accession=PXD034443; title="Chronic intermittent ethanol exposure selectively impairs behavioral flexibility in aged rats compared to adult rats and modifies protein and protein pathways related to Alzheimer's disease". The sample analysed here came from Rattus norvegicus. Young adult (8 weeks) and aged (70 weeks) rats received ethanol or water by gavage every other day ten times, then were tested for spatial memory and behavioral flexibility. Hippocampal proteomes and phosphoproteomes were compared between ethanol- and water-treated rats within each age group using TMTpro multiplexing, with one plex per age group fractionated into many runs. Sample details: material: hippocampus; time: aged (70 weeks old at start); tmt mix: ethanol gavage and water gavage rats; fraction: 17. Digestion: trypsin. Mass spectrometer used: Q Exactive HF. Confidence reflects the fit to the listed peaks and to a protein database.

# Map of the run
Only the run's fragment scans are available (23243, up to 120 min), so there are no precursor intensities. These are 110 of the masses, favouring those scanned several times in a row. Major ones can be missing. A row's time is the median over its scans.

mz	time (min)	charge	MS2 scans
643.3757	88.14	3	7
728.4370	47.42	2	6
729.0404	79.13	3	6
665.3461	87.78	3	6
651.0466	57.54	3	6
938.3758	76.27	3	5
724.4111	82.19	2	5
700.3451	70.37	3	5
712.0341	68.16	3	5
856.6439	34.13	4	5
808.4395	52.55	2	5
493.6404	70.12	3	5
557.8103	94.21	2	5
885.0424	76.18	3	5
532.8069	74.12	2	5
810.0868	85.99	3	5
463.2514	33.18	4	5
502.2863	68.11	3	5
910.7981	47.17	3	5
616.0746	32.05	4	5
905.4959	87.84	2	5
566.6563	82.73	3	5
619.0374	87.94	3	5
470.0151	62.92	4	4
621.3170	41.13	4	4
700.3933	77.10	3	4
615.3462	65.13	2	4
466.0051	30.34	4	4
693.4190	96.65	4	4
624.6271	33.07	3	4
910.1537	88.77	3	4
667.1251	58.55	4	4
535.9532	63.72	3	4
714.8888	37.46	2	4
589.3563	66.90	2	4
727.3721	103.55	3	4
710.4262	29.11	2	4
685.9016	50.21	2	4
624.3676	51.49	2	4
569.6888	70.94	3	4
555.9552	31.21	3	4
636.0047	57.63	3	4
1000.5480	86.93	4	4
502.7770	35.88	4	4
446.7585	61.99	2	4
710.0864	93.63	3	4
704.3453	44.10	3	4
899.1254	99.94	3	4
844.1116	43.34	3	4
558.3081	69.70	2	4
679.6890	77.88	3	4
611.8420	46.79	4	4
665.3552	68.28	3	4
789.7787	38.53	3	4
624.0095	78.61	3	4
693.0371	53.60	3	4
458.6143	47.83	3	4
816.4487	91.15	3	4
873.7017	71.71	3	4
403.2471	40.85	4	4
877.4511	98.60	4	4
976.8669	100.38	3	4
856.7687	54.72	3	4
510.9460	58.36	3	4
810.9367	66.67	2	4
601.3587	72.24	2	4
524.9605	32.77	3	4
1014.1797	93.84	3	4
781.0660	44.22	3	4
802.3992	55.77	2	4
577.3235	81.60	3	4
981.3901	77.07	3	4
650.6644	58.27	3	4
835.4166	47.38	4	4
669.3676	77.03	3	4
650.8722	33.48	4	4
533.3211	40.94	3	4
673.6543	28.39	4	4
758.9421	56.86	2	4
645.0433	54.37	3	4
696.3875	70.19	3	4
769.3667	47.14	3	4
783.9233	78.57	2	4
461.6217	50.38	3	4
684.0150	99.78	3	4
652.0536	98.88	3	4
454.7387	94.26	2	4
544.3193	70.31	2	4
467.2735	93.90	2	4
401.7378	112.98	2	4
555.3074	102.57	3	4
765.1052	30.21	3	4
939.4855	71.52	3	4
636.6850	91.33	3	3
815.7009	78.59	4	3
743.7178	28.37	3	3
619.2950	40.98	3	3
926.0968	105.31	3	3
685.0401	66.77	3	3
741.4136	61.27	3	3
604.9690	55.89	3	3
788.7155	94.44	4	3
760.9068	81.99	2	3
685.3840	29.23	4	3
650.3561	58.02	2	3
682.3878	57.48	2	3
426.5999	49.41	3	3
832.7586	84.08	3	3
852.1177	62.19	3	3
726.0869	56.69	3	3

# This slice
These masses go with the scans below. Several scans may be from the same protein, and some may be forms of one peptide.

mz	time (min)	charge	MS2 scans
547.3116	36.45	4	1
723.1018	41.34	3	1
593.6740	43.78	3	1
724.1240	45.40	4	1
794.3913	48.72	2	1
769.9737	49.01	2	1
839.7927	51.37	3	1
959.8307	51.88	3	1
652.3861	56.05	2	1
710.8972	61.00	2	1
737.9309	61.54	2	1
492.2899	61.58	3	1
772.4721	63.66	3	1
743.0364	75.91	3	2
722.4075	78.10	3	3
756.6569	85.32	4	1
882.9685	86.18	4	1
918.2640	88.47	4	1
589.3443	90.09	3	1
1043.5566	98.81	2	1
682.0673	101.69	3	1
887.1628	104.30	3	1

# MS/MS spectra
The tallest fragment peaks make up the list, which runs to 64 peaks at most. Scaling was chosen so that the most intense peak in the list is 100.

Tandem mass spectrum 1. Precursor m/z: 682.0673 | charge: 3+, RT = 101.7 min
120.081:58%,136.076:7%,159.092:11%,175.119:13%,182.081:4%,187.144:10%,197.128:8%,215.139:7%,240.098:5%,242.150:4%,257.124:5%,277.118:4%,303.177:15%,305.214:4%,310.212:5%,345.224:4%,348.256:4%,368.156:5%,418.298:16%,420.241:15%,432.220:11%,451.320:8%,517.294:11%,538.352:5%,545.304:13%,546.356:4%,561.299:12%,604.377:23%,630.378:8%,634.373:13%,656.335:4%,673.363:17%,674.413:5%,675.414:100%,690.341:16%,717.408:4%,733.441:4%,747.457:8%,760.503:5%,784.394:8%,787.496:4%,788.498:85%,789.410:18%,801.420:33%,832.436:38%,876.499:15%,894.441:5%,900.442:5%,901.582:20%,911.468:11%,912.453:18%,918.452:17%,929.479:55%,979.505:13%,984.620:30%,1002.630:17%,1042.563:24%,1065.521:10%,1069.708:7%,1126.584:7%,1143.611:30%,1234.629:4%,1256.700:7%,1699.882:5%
Peak labels: 159.092 imm W, 175.119 y(1), 187.144 int LT-CO, 197.128 int LT-H2O, 215.139 int LT, 242.150 int IQ, 257.124 int QQ, 303.177 y(2), 305.214 intact tag, 418.298 b(1), 432.220 y(3), 545.304 y(4), 604.377 b(2), 656.335 y(5)-NH3, 673.363 y(5), 675.414 b(3), 760.503 a(4), 784.394 y(6)-NH3, 788.498 b(4), 801.420 y(6), 901.582 b(5), 911.468 y(7)-H2O, 912.453 y(7)-NH3, 929.479 y(7), 984.620 b(6)-H2O, 1002.630 b(6), 1042.563 y(8), 1126.584 y(9)-NH3, 1143.611 y(9), 1256.700 y(10)
Peptide: [TMTpro]-LWALLTIQQQLEQR
Estimated confidence: confident
Alternatives: none
Source protein: Inter alpha-trypsin inhibitor, heavy chain 4 (Itih4, F7EYF5)

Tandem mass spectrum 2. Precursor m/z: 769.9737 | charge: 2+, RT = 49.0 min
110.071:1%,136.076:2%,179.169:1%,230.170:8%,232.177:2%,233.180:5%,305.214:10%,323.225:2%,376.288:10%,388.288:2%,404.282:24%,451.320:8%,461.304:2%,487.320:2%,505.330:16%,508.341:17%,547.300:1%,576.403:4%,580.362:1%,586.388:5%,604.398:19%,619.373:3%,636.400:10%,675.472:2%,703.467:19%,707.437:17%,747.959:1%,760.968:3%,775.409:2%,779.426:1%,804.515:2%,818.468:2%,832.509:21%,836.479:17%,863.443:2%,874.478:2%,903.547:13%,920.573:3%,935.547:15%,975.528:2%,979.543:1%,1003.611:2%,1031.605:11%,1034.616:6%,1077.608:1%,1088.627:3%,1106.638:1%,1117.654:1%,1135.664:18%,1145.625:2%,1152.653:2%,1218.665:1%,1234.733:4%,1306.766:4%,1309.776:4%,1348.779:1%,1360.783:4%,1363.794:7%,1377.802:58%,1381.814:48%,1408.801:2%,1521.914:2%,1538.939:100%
Peak labels: 305.214 intact tag, 376.288 a(1), 404.282 b(1), 451.320 y(1), 487.320 b(2)-H2O, 505.330 b(2), 508.341 y(2), 576.403 a(3), 586.388 b(3)-H2O, 604.398 b(3), 619.373 y(3)-NH3, 636.400 y(3), 675.472 a(4), 703.467 b(4), 707.437 y(4), 760.968 prec-H2O++, 804.515 a(5), 818.468 y(5)-H2O, 832.509 b(5), 836.479 y(5), 903.547 b(6), 935.547 y(6), 1003.611 a(7), 1031.605 b(7), 1034.616 y(7), 1088.627 b(8), 1117.654 y(8)-H2O, 1135.664 y(8), 1538.939 prec
Peptide: [TMTpro]-VTVVEAQGK[TMTpro]
Estimated confidence: confident
Alternatives: none
Source protein: RILP-like protein 1 (Rilpl1, D3ZUQ0)

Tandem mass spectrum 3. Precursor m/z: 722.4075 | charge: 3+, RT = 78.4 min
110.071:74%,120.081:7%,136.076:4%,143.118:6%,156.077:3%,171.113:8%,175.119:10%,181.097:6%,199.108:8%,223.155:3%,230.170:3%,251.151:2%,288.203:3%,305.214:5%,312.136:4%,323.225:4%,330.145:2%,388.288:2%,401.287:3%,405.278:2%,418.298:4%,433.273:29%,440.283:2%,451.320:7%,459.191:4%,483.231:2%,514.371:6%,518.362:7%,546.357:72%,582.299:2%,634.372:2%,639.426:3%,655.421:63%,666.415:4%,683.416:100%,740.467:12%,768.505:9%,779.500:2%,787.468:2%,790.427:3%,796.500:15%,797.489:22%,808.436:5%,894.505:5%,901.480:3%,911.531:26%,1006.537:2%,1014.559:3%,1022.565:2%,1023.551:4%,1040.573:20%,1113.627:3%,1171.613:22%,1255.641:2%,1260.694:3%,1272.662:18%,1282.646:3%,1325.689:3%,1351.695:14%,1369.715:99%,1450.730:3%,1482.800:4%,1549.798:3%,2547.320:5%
Peak labels: 110.071 imm H, 171.113 int PT-CO, 175.119 y(1), 181.097 int PT-H2O, 199.108 int PT, 223.155 int LH-CO, 251.151 int LH, 288.203 y(2), 305.214 intact tag, 401.287 y(3), 405.278 a(1), 433.273 b(1), 459.191 int PTME, 514.371 y(4), 518.362 a(2), 546.357 b(2), 655.421 a(3), 683.416 b(3), 740.467 y(6), 768.505 a(4), 796.500 b(4), 797.489 y(7), 894.505 y(8)-NH3, 911.531 y(8), 1022.565 y(9)-H2O, 1023.551 y(9)-NH3, 1040.573 y(9), 1171.613 y(10), 1255.641 y(11)-NH3, 1272.662 y(11), 1351.695 b(9)-NH3, 1369.715 y(12), 1482.800 y(13)
Peptide: [TMTpro]-QLHIPTMENGPELILR
Estimated confidence: confident
Alternatives: none
Source protein: Branched-chain-amino-acid aminotransferase, mitochondrial (Bcat2, O35854)

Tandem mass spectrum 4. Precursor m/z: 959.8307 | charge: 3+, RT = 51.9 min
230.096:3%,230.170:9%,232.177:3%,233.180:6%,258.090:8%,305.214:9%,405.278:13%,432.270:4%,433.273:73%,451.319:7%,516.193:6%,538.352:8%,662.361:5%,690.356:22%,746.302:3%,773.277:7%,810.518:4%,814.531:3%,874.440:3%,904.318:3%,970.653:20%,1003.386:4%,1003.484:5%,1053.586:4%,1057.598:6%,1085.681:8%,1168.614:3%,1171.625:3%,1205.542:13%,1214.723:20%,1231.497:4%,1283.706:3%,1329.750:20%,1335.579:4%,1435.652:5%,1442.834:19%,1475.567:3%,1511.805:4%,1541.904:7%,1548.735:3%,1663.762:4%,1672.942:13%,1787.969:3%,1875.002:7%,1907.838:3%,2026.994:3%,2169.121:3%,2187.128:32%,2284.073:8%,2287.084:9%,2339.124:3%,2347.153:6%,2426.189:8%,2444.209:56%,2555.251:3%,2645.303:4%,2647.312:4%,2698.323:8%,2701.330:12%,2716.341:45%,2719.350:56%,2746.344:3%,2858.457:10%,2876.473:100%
Peak labels: 305.214 intact tag, 405.278 a(1), 433.273 b(1), 451.319 y(1), 516.193 int PSESD, 538.352 y(2), 662.361 a(3), 690.356 b(3), 874.440 b(5), 970.653 y(3), 1003.484 b(6), 1085.681 y(4), 1205.542 b(8), 1214.723 y(5), 1329.750 y(6), 1435.652 b(10), 1442.834 y(7), 1541.904 y(8), 1548.735 b(11), 1663.762 b(12), 1672.942 y(9), 1787.969 y(10), 1875.002 y(11), 1907.838 b(14)
Peptide: [TMTpro]-QPC[Carbamidomethyl]PSESDMVIDEDK[TMTpro]SK[TMTpro]
Estimated confidence: confident
Alternatives: none
Source protein: PC4 and SFRS1-interacting protein (Psip1, Q812D1)

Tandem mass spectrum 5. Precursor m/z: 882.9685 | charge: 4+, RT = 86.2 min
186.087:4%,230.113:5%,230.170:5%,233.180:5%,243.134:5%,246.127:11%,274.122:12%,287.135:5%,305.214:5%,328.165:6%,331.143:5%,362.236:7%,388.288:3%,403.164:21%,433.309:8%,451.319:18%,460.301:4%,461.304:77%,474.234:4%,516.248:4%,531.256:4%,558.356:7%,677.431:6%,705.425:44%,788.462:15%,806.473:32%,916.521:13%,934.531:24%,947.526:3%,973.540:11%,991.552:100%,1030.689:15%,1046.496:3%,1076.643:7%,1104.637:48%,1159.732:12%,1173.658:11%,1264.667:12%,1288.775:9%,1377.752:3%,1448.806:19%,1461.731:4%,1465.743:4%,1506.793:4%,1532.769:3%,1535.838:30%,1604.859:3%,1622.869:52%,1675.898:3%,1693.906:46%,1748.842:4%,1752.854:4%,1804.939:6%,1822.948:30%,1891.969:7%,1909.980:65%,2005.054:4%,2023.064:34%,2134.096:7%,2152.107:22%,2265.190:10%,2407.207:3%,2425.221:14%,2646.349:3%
Peak labels: 186.087 int QG, 230.113 int TQ, 243.134 int LE, 246.127 int IC[Carbamidomethyl]-CO, 274.122 int IC[Carbamidomethyl], 287.135 int TQG, 305.214 intact tag, 331.143 int GIC[Carbamidomethyl], 362.236 b(1), 403.164 int C[Carbamidomethyl]LE, 433.309 a(2), 451.319 y(1), 461.304 b(2), 474.234 int PFTQ, 516.248 int IC[Carbamidomethyl]LE, 531.256 int PFTQG, 558.356 b(3), 677.431 a(4), 705.425 b(4), 788.462 b(5)-H2O, 806.473 b(5), 916.521 b(6)-H2O, 934.531 b(6), 973.540 b(7)-H2O, 991.552 b(7), 1030.689 y(3), 1076.643 a(8), 1104.637 b(8), 1159.732 y(4), 1264.667 b(9), 1288.775 y(5), 1377.752 b(10), 1448.806 y(6), 1506.793 b(11), 1535.838 y(7), 1604.859 y(8)-H2O, 1622.869 y(8), 1675.898 y(9)-H2O, 1693.906 y(9), 1804.939 y(10)-H2O, 1822.948 y(10), 1891.969 y(11)-H2O, 1909.980 y(11), 2005.054 y(12)-H2O, 2023.064 y(12), 2134.096 y(13)-H2O, 2152.107 y(13), 2265.190 y(14), 2407.207 y(15)-H2O, 2425.221 y(15)
Peptide: [TMTpro]-GVPFTQGIC[Carbamidomethyl]LELSEASSC[Carbamidomethyl]EEFK[TMTpro]K[TMTpro]
Estimated confidence: confident
Alternatives: none
Source protein: CD34 antigen (Predicted) (Cd34, A0A0G2K983)

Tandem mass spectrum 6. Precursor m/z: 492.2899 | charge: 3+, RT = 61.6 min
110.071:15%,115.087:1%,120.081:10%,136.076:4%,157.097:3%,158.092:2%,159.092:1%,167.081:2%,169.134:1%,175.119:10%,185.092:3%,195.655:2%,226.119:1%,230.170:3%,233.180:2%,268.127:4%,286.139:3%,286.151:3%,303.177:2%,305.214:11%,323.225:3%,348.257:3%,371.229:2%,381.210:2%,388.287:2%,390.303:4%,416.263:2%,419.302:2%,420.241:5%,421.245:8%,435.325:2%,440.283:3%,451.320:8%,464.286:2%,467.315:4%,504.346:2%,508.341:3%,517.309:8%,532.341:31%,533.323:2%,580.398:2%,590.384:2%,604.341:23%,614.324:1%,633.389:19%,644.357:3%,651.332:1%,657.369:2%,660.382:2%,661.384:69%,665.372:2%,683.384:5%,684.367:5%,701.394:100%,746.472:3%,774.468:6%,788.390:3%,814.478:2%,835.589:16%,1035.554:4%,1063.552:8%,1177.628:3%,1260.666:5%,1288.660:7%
Peak labels: 157.097 int PS-CO, 158.092 y(1)-NH3, 167.081 int PS-H2O, 175.119 y(1), 185.092 int PS, 268.127 int PST-H2O, 286.139 int PST, 286.151 y(2)-NH3, 303.177 y(2), 305.214 intact tag, 390.303 a(1), 416.263 y(3), 504.346 a(2), 517.309 y(4), 532.341 b(2), 604.341 y(5), 633.389 a(3), 644.357 b(3)-NH3, 661.384 b(3), 683.384 y(6)-H2O, 684.367 y(6)-NH3, 701.394 y(6), 746.472 a(4), 774.468 b(4), 814.478 y(7)
Peptide: [TMTpro]-LNELPSTLQR
Estimated confidence: confident
Alternatives: none
Source protein: Numb-like protein (Numbl, A1L1I3)

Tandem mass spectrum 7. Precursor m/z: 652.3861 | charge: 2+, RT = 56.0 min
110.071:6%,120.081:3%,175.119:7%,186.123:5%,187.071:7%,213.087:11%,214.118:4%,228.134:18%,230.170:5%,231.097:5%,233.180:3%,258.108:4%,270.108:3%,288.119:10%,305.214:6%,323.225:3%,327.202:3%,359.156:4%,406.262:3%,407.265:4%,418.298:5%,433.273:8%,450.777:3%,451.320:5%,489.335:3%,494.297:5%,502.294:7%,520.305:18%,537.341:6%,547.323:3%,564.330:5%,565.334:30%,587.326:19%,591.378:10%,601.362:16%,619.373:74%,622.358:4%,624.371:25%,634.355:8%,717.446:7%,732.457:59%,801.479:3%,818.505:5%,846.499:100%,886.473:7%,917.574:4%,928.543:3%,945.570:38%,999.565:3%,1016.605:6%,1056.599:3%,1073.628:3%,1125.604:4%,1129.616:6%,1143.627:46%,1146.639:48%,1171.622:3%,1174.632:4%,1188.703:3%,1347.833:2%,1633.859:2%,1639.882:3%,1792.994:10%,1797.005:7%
Peak labels: 175.119 y(1), 305.214 intact tag, 418.298 b(1), 489.335 b(2), 587.326 y(6), 717.446 b(4), 886.473 y(9)
Peptide: [TMTpro]-LALDNGGLAR
Estimated confidence: probable
Alternatives: none
Source protein: Inter alpha-trypsin inhibitor, heavy chain 4 (Itih4, F7EYF5)

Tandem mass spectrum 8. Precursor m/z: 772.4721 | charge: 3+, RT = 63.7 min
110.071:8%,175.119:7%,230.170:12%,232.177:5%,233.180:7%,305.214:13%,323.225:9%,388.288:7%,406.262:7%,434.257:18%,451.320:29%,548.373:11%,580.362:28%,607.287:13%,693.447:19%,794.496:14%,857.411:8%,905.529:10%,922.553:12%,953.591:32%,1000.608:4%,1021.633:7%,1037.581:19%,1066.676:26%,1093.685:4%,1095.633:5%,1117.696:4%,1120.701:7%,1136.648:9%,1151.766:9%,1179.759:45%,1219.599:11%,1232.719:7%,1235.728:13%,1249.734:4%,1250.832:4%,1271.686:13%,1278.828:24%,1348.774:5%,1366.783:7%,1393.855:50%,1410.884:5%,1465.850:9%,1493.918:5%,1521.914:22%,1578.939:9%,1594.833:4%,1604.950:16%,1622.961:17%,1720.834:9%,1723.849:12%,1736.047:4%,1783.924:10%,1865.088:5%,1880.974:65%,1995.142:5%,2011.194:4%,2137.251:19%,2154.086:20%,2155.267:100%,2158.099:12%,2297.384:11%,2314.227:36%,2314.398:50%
Peak labels: 305.214 intact tag, 406.262 b(1), 451.320 y(1), 580.362 y(2), 693.447 y(3), 794.496 y(4), 905.529 y(5)-NH3, 922.553 y(5), 953.591 b(3), 1037.581 y(6), 1066.676 b(4), 1136.648 y(7), 1151.766 a(5), 1179.759 b(5), 1249.734 y(8), 1250.832 a(6), 1278.828 b(6), 1393.855 b(7), 1493.918 a(8), 1521.914 b(8), 1604.950 b(9)-H2O, 1622.961 b(9), 1736.047 b(10), 1865.088 b(11)
Peptide: [TMTpro]-TK[TMTpro]DLLVDQTIEK[TMTpro]
Estimated confidence: likely
Alternatives: [TMTpro]-TK[TMTpro]DLIVDQTIEK[TMTpro], unlikely
The I/L forms fit the peaks equally well.
Source protein: Numb-like protein (Numbl, A1L1I3) (or a close relative)

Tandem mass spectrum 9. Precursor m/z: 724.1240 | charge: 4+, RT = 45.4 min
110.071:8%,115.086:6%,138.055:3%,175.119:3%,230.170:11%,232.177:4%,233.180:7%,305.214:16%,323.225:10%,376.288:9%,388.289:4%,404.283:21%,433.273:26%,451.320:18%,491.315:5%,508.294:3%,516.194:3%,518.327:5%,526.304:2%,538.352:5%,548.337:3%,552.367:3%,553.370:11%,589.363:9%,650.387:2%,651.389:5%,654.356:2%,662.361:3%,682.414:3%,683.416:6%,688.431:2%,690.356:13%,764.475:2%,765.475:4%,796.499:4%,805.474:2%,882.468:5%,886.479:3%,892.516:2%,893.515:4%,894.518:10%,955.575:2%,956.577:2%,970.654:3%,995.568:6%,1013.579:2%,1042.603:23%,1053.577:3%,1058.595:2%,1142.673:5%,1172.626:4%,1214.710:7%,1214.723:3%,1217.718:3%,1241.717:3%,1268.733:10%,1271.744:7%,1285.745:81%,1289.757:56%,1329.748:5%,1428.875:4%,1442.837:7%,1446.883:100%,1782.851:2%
Compared with scan 4, the neutral mass is about 16.00 Da heavier. The peaks in common include scan 4's b(1), b(3), y(1), y(2), y(3), y(5), y(6) and y(7).
Peak labels: 305.214 intact tag, 433.273 b(1), 451.320 y(1), 538.352 y(2), 662.361 a(3), 690.356 b(3), 970.654 y(3), 1214.723 y(5), 1329.748 y(6), 1442.837 y(7)
Peptide: [TMTpro]-QPC[Carbamidomethyl]PSESDM[Oxidation]VIDEDK[TMTpro]SK[TMTpro]
Estimated confidence: probable
Alternatives: none
Source protein: PC4 and SFRS1-interacting protein (Psip1, Q812D1)

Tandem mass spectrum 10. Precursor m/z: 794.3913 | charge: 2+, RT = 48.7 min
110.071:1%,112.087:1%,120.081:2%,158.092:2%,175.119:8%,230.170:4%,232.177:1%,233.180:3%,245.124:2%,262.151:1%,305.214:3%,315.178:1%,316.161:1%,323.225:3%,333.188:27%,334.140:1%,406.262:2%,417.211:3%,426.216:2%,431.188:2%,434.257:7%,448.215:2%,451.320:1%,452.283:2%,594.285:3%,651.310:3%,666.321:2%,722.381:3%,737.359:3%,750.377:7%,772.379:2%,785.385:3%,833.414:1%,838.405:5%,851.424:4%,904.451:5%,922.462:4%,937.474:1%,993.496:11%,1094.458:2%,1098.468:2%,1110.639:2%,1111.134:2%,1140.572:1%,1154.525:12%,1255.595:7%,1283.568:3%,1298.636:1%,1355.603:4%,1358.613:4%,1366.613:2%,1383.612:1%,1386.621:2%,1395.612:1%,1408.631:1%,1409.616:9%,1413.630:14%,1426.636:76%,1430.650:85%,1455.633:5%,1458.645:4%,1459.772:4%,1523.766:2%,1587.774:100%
Peak labels: 112.087 imm R-NH3, 120.081 imm F, 158.092 y(1)-NH3, 175.119 y(1), 245.124 y(2)-NH3, 262.151 y(2), 305.214 intact tag, 315.178 y(3)-H2O, 316.161 y(3)-NH3, 333.188 y(3), 334.140 int AFD, 406.262 a(1), 431.188 y(4)-NH3, 434.257 b(1), 448.215 y(4), 594.285 b(2), 651.310 b(3), 666.321 y(6), 722.381 a(4), 737.359 y(7), 750.377 b(4), 785.385 prec-H2O++, 833.414 b(5)-H2O, 838.405 y(8), 851.424 b(5), 904.451 b(6)-H2O, 922.462 b(6), 937.474 y(9), 993.496 b(7), 1140.572 b(8), 1154.525 y(11), 1255.595 b(9), 1587.774 prec
Peptide: [TMTpro]-EC[Carbamidomethyl]GVTAAFDASR
Estimated confidence: confident
Alternatives: none
Source protein: Numb-like protein (Numbl, A1L1I3)

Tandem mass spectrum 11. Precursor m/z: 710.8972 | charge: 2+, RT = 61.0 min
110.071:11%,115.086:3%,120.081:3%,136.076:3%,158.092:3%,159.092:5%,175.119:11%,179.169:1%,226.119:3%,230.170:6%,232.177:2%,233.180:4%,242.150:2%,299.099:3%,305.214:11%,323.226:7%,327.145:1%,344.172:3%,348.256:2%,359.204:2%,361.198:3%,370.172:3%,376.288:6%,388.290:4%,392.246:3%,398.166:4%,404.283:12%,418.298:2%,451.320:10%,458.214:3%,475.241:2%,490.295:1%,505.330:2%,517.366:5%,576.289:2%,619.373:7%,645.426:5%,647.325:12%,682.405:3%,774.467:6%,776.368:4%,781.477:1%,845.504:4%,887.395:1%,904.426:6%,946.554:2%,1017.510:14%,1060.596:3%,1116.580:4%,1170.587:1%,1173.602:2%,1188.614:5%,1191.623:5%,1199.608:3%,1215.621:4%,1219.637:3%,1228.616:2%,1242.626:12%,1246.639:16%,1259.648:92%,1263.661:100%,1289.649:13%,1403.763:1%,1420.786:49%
Peak labels: 158.092 y(1)-NH3, 159.092 imm W, 175.119 y(1), 305.214 intact tag, 344.172 y(2)-NH3, 361.198 y(2), 376.288 a(1), 404.283 b(1), 458.214 y(3)-NH3, 475.241 y(3), 517.366 b(2), 576.289 y(4), 645.426 b(3), 647.325 y(5), 774.467 b(4), 776.368 y(6), 845.504 b(5), 887.395 y(7)-NH3, 904.426 y(7), 946.554 b(6), 1017.510 y(8), 1060.596 b(7), 1420.786 prec
Peptide: [TMTpro]-VLQEATNWR
Estimated confidence: confident
Alternatives: none
Source protein: Dendrin (Ddn, P50617)

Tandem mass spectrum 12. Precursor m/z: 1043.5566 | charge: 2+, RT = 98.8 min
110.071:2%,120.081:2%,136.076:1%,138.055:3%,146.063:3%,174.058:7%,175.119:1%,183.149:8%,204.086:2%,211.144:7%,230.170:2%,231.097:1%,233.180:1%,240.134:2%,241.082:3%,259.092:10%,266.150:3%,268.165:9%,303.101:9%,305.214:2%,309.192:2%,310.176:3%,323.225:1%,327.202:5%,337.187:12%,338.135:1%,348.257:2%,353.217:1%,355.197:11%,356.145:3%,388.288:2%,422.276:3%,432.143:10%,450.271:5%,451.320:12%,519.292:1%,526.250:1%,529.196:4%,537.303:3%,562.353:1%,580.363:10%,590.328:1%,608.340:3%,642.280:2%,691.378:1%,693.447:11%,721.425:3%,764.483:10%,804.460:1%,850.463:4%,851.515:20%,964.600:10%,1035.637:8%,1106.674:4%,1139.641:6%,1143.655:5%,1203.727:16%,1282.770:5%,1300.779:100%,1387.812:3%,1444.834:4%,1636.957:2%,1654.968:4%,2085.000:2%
Peak labels: 146.063 a(1), 174.058 b(1), 183.149 int PL-CO, 211.144 int PL, 231.097 int EE-CO, 240.134 int PAA, 241.082 int EE-H2O, 259.092 int EE, 266.150 int PPA, 268.165 int PLG, 303.101 b(2), 305.214 intact tag, 337.187 int PPAA, 338.135 int EEP-H2O, 353.217 int PAAL, 355.197 int PLGS, 356.145 int EEP, 432.143 b(3), 450.271 int PPAAL, 451.320 y(1), 529.196 b(4), 537.303 int PPAALS, 562.353 y(2)-H2O, 580.363 y(2), 642.280 b(5), 693.447 y(3), 764.483 y(4), 851.515 y(5), 964.600 y(6), 1035.637 y(7), 1106.674 y(8), 1203.727 y(9), 1282.770 y(10)-H2O, 1300.779 y(10), 1387.812 y(11), 1444.834 y(12), 1636.957 y(14)-H2O, 1654.968 y(14)
Peptide: [Acetyl]-MEEPLGSPPAALSALEK[TMTpro]
Estimated confidence: confident
Alternatives: none
Source protein: RILP-like protein 1 (Rilpl1, D3ZUQ0)

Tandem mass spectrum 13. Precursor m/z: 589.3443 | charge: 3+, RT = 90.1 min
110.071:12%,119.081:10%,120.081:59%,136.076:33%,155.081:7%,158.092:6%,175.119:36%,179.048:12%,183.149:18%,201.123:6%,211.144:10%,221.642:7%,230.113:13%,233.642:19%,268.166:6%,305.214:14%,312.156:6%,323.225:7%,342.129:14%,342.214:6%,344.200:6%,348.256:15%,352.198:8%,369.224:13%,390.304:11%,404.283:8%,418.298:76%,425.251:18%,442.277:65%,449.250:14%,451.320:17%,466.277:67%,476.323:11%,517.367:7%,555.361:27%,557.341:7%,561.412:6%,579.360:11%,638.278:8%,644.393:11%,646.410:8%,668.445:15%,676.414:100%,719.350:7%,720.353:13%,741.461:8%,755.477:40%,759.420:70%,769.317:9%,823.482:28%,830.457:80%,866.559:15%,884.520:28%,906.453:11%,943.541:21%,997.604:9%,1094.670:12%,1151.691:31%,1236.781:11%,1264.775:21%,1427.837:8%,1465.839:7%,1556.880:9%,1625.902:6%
Peak labels: 120.081 imm F, 158.092 y(1)-NH3, 175.119 y(1), 183.149 int PL-CO, 211.144 int PL, 233.642 y(4)++, 305.214 intact tag, 342.129 int PED, 352.198 y(3)-NH3, 369.224 y(3), 390.304 a(1), 418.298 b(1), 449.250 y(4)-NH3, 466.277 y(4), 579.360 y(5), 644.393 b(3), 676.414 y(6), 759.420 b(4), 823.482 y(7), 830.457 b(5), 943.541 b(6)
Peptide: [TMTpro]-LPEDAIFPLPPPR
Estimated confidence: confident
Alternatives: none
Source protein: Golgi associated, gamma adaptin ear containing, ARF binding protein 1 (Gga1, A0A8I6GLY6)

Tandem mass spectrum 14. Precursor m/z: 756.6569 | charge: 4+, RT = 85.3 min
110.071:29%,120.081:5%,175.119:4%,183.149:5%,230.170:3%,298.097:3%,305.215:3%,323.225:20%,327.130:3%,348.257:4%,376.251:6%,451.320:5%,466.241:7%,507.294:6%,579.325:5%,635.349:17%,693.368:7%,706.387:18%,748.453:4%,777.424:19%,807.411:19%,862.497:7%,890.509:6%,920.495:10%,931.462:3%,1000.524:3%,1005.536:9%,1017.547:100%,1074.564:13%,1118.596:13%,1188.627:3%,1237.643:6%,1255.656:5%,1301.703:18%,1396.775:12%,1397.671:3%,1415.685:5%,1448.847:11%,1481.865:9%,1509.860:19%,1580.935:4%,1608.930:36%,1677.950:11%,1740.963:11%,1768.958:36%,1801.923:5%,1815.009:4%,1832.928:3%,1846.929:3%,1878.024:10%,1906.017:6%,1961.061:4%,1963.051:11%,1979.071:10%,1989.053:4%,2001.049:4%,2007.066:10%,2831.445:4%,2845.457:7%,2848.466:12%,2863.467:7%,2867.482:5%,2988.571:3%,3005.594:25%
Peak labels: none made
Peptide: no reliable match

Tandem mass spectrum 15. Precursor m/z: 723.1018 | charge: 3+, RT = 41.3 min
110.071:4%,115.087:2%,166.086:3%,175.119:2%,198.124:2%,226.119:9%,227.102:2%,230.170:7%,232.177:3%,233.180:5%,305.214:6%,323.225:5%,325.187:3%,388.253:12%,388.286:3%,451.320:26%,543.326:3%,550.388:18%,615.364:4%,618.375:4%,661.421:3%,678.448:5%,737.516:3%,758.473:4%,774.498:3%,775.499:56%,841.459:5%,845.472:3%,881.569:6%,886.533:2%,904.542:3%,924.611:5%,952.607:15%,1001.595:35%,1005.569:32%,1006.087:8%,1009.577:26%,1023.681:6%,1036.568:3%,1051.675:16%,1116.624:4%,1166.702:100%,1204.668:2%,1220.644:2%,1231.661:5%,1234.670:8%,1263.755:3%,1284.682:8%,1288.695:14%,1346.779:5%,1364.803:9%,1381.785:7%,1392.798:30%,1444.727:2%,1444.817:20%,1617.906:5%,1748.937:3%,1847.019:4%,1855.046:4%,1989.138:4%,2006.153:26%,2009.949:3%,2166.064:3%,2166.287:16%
Peak labels: 198.124 int PQ-CO, 226.119 int PQ, 227.102 int PE, 305.214 intact tag, 325.187 int PQV, 388.253 y(4)++, 451.320 y(1), 550.388 y(2), 661.421 y(3)-NH3, 678.448 y(3), 737.516 b(1), 758.473 y(4)-NH3, 775.499 y(4), 881.569 b(3), 886.533 y(5)-H2O, 904.542 y(5), 924.611 a(4), 952.607 b(4), 1001.595 y(6), 1023.681 a(5), 1051.675 b(5), 1116.624 y(7), 1166.702 b(6), 1263.755 b(7), 1364.803 a(8), 1392.798 b(8), 1617.906 b(10)
Peptide: [TMTpro]-K[TMTpro]GSAVDPEPQVK[TMTpro]
Estimated confidence: confident
Alternatives: none
Source protein: Heterochromatin protein 1-binding protein 3 (Hp1bp3, Q6P747)

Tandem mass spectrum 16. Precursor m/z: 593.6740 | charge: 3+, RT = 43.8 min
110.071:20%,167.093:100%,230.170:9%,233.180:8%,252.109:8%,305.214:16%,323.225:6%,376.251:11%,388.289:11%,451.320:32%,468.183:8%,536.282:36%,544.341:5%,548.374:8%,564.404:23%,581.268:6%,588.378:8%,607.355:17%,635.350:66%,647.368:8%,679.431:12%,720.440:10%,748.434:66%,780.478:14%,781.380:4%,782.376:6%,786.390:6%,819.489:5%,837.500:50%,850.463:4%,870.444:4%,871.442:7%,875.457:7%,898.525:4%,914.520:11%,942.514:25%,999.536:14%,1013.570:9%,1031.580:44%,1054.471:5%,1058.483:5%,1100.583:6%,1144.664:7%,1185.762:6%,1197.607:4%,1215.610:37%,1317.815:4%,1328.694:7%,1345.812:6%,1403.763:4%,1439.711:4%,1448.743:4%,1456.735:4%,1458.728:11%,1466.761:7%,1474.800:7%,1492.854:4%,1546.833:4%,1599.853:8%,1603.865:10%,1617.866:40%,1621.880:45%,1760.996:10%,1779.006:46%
Peak labels: 110.071 imm H, 305.214 intact tag, 451.320 y(1), 564.404 y(2), 679.431 y(3), 819.489 y(5)-H2O, 837.500 y(5), 914.520 a(6), 942.514 b(6), 1100.583 b(8), 1197.607 b(9)-H2O, 1215.610 b(9), 1328.694 b(10), 1779.006 prec
Peptide: [TMTpro]-NLMAAHSADLK[TMTpro]
Estimated confidence: probable
Alternatives: none
Source protein: Myelin transcription factor 1 (Myt1, A0ABK0LH20)

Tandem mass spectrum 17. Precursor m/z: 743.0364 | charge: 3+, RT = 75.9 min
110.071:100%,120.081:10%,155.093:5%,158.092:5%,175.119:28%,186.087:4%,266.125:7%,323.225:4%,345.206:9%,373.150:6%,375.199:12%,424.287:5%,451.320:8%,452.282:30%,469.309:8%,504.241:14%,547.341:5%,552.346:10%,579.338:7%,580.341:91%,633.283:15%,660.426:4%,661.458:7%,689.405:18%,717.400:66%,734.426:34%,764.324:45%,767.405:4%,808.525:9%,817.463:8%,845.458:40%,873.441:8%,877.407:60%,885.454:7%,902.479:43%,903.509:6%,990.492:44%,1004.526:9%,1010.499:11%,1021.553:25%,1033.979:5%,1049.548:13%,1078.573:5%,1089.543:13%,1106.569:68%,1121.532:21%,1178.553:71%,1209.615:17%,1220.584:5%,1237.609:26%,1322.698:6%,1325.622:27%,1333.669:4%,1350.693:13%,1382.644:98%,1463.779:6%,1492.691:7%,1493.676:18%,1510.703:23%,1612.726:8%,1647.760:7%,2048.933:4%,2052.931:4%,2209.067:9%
Peak labels: 110.071 imm H, 120.081 imm F, 158.092 y(1)-NH3, 175.119 y(1), 186.087 int QG, 266.125 int QH, 375.199 y(3), 424.287 a(1), 452.282 b(1), 504.241 y(4), 552.346 a(2), 580.341 b(2), 633.283 y(5), 689.405 a(3), 717.400 b(3), 764.324 y(6), 817.463 a(4), 845.458 b(4), 877.407 y(7), 885.454 b(5)-NH3, 902.479 b(5), 990.492 y(8), 1021.553 a(6), 1049.548 b(6), 1078.573 a(7), 1089.543 b(7)-NH3, 1106.569 b(7), 1121.532 y(9), 1178.553 y(10), 1209.615 a(8), 1220.584 b(8)-NH3, 1237.609 b(8), 1322.698 a(9), 1325.622 y(11), 1333.669 b(9)-NH3, 1350.693 b(9), 1382.644 y(12), 1463.779 b(10), 1492.691 y(13)-H2O, 1493.676 y(13)-NH3, 1510.703 y(13), 1647.760 y(14)
Peptide: [TMTpro]-FQHQGFGMLLMEEAER
Estimated confidence: confident
Alternatives: none
Source protein: Elongator complex protein 3 (Elp3, D4ACM1)

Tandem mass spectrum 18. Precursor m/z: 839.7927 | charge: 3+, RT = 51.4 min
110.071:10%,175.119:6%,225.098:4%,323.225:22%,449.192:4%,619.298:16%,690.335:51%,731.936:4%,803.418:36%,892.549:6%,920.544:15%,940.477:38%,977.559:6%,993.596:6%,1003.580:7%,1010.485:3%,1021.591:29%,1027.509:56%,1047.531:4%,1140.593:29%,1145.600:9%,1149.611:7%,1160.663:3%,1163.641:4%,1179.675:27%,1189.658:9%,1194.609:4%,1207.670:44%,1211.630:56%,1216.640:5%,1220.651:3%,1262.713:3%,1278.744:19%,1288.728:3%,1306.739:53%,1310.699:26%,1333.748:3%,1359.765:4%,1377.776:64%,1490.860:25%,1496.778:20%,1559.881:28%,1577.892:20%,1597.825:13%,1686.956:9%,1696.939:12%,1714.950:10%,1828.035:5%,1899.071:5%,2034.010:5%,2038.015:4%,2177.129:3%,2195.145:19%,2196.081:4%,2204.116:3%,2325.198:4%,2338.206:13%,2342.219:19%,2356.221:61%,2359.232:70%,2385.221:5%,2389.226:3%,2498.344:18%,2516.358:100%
Peak labels: none made
Peptide: unidentified

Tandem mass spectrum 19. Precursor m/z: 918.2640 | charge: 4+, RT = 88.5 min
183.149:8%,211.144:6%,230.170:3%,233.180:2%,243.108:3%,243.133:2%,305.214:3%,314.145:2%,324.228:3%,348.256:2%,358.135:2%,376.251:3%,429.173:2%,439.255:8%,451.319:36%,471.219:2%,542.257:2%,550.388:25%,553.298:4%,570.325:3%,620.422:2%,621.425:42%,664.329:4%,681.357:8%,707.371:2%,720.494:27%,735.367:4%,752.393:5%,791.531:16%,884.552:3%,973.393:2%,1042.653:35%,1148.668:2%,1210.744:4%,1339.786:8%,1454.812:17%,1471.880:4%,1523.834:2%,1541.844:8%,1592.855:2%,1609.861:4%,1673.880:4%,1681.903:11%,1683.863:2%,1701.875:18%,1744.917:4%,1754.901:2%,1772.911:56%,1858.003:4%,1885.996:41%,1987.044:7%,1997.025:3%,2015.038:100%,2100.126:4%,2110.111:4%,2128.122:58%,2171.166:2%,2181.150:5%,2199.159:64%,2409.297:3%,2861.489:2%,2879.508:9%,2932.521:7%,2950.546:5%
Peak labels: 183.149 int PI-CO, 211.144 int PI, 243.108 int NQ, 243.133 int LE, 305.214 intact tag, 314.145 int NQA, 324.228 int PIL, 348.256 a(1), 358.135 int DNQ, 376.251 b(1), 429.173 int DNQA, 439.255 int PILD, 451.319 y(1), 471.219 int LDNQ, 550.388 y(2), 553.298 int PILDN, 621.425 y(3), 681.357 int PILDNQ, 720.494 y(4), 791.531 y(5), 1042.653 b(4), 1148.668 y(8), 1210.744 b(6), 1339.786 b(7), 1454.812 b(8), 1471.880 y(11), 1523.834 b(9)-H2O, 1541.844 b(9), 1673.880 a(10), 1683.863 b(10)-H2O, 1701.875 b(10), 1744.917 a(11), 1754.901 b(11)-H2O, 1772.911 b(11), 1858.003 a(12), 1885.996 b(12), 1987.044 a(13), 1997.025 b(13)-H2O, 2015.038 b(13), 2100.126 a(14), 2110.111 b(14)-H2O, 2128.122 b(14), 2171.166 a(15), 2181.150 b(15)-H2O, 2199.159 b(15), 2409.297 b(17), 2861.489 b(21)-H2O, 2879.508 b(21), 2932.521 b(22)-H2O, 2950.546 b(22)
Peptide: [TMTpro]-ASFK[TMTpro]PAEDSC[Carbamidomethyl]ALELAPILDNQAVAVK[TMTpro]
Estimated confidence: confident
Alternatives: none
Source protein: Podocalyxin (Podxl, Q9WTQ2)

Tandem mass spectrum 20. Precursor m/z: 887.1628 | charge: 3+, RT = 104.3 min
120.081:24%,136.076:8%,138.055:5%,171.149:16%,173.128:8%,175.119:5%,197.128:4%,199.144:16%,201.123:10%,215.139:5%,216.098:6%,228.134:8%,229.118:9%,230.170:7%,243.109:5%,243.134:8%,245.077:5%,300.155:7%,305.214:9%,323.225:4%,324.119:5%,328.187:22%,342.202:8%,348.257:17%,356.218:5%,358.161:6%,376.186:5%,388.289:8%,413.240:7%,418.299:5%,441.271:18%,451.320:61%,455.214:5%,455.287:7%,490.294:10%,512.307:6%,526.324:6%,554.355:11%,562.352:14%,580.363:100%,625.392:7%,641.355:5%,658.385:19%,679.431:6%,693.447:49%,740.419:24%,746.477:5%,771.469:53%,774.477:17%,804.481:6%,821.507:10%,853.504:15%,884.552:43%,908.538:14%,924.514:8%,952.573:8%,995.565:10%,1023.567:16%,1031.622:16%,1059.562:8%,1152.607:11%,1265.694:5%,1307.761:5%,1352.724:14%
Peak labels: 171.149 a(2), 173.128 int IS-CO, 199.144 b(2), 201.123 int IS, 215.139 int EL-CO, 216.098 int SQ, 228.134 int VQ, 229.118 int VE, 243.109 int QN, 243.134 int EL, 245.077 int ED, 300.155 int LAD, 305.214 intact tag, 328.187 b(3), 342.202 int VEL, 356.218 int ELL, 358.161 int LED, 413.240 int LLAD, 441.271 b(4), 451.320 y(1), 455.287 int VELL, 554.355 b(5), 562.352 y(2)-H2O, 580.363 y(2), 625.392 b(6), 693.447 y(3), 740.419 b(7), 804.481 y(4)-NH3, 821.507 y(4), 853.504 b(8), 908.538 y(5), 952.573 b(9), 1023.567 y(6), 1152.607 y(7), 1265.694 y(8), 1307.761 b(12), 1352.724 y(9)
Peptide: VVELLADIVQNISLEDSQIEK[TMTpro]
Estimated confidence: confident
Alternatives: none
Source protein: Cytochrome b-c1 complex subunit 1, mitochondrial (Uqcrc1, Q68FY0)

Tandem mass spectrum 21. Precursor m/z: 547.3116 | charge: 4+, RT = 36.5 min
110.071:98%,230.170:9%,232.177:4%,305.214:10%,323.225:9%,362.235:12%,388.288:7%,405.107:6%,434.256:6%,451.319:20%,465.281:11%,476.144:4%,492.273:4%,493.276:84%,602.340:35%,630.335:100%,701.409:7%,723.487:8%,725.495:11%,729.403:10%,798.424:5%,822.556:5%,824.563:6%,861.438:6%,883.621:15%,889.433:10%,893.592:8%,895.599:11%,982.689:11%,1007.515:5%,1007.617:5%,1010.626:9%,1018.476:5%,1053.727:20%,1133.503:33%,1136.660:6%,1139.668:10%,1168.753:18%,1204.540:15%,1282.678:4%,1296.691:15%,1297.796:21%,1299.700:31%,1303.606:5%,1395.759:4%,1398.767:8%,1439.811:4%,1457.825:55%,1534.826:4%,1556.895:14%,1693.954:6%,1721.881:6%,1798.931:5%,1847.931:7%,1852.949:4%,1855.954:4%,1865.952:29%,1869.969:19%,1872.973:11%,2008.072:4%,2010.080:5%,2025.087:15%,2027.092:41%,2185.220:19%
Peak labels: 110.071 imm H, 305.214 intact tag, 362.235 b(1), 405.107 int C[Carbamidomethyl]ED, 451.319 y(1), 465.281 a(2), 476.144 int C[Carbamidomethyl]EDA, 493.276 b(2), 602.340 a(3), 630.335 b(3), 701.409 a(4), 729.403 b(4), 861.438 a(5), 883.621 y(2), 889.433 b(5), 982.689 y(3), 1018.476 b(6), 1053.727 y(4), 1133.503 b(7), 1168.753 y(5), 1204.540 b(8), 1297.796 y(6), 1303.606 b(9), 1439.811 y(7)-H2O, 1457.825 y(7), 1556.895 y(8), 1693.954 y(9)
Peptide: [TMTpro]-GMHVC[Carbamidomethyl]EDAVK[TMTpro]K[TMTpro]
Estimated confidence: confident
Alternatives: none
Source protein: Numb-like protein (Numbl, A1L1I3)

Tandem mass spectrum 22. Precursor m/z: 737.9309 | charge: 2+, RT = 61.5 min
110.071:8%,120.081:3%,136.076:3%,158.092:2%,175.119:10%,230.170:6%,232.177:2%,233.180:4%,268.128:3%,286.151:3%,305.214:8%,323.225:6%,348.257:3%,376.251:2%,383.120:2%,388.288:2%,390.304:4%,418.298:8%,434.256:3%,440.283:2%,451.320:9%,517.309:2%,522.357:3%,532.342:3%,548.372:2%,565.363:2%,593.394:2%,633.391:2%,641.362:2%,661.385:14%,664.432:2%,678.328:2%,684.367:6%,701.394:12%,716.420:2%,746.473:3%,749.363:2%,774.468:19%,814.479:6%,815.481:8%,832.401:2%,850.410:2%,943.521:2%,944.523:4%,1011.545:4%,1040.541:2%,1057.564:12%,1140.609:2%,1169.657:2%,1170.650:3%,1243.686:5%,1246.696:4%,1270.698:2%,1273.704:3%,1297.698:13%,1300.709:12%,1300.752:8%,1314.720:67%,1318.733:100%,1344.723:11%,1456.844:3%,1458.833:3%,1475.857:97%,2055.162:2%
Same neutral mass as scan 6, in a different charge state and at about the same time. The peaks in common include that scan's b(2), b(3), b(4), y(1), y(4), y(6) and y(7).
Peak labels: 158.092 y(1)-NH3, 175.119 y(1), 286.151 y(2)-NH3, 305.214 intact tag, 390.304 a(1), 418.298 b(1), 517.309 y(4), 532.342 b(2), 633.391 a(3), 661.385 b(3), 684.367 y(6)-NH3, 701.394 y(6), 746.473 a(4), 774.468 b(4), 814.479 y(7), 943.521 y(8), 1040.541 y(9)-NH3, 1057.564 y(9), 1300.752 b(9)
Peptide: [TMTpro]-LNELPSTLQR
Estimated confidence: confident
Alternatives: none
Source protein: Numb-like protein (Numbl, A1L1I3)

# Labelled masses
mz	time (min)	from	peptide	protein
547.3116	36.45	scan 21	[TMTpro]-GMHVC[Carbamidomethyl]EDAVK[TMTpro]K[TMTpro]	Numbl
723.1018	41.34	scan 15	[TMTpro]-K[TMTpro]GSAVDPEPQVK[TMTpro]	Hp1bp3
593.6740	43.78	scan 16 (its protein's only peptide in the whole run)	[TMTpro]-NLMAAHSADLK[TMTpro]	Myt1 (rests on one peptide)
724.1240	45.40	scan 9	[TMTpro]-QPC[Carbamidomethyl]PSESDM[Oxidation]VIDEDK[TMTpro]SK[TMTpro]	Psip1
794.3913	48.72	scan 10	[TMTpro]-EC[Carbamidomethyl]GVTAAFDASR	Numbl
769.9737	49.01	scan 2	[TMTpro]-VTVVEAQGK[TMTpro]	Rilpl1
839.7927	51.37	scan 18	not assigned	-
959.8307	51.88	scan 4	[TMTpro]-QPC[Carbamidomethyl]PSESDMVIDEDK[TMTpro]SK[TMTpro]	Psip1
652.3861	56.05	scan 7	[TMTpro]-LALDNGGLAR	Itih4
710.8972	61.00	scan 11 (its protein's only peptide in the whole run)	[TMTpro]-VLQEATNWR	Ddn (rests on one peptide)
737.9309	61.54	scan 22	[TMTpro]-LNELPSTLQR	Numbl
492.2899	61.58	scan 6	[TMTpro]-LNELPSTLQR	Numbl
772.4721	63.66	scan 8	[TMTpro]-TK[TMTpro]DLLVDQTIEK[TMTpro] (I or L uncertain)	Numbl (or a close relative)
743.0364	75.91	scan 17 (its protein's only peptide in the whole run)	[TMTpro]-FQHQGFGMLLMEEAER	Elp3 (rests on one peptide)
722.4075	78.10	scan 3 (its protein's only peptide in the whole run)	[TMTpro]-QLHIPTMENGPELILR	Bcat2 (rests on one peptide)
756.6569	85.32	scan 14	not assigned	-
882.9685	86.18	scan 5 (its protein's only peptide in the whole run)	[TMTpro]-GVPFTQGIC[Carbamidomethyl]LELSEASSC[Carbamidomethyl]EEFK[TMTpro]K[TMTpro]	Cd34 (rests on one peptide)
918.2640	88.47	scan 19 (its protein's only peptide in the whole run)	[TMTpro]-ASFK[TMTpro]PAEDSC[Carbamidomethyl]ALELAPILDNQAVAVK[TMTpro]	Podxl (rests on one peptide)
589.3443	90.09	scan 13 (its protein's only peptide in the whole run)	[TMTpro]-LPEDAIFPLPPPR	Gga1 (rests on one peptide)
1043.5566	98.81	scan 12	[Acetyl]-MEEPLGSPPAALSALEK[TMTpro]	Rilpl1
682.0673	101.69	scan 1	[TMTpro]-LWALLTIQQQLEQR	Itih4
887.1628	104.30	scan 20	VVELLADIVQNISLEDSQIEK[TMTpro]	Uqcrc1

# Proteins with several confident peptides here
- Scans 1 and 7: 2 peptides of Inter alpha-trypsin inhibitor, heavy chain 4 (Itih4, F7EYF5). These scans cover residues 429-438 and 547-560 of its 933 residues.
- Scans 2 and 12: 2 peptides of RILP-like protein 1 (Rilpl1, D3ZUQ0). These scans cover residues 1-17 and 212-220 of its 406 residues.
- Scans 6, 8, 10, 21 and 22: 4 peptides of Numb-like protein (Numbl, A1L1I3). These scans cover residues 95-105, 132-143, 205-216 and 327-336 of its 614 residues. 1 of the peptides could also come from a close relative.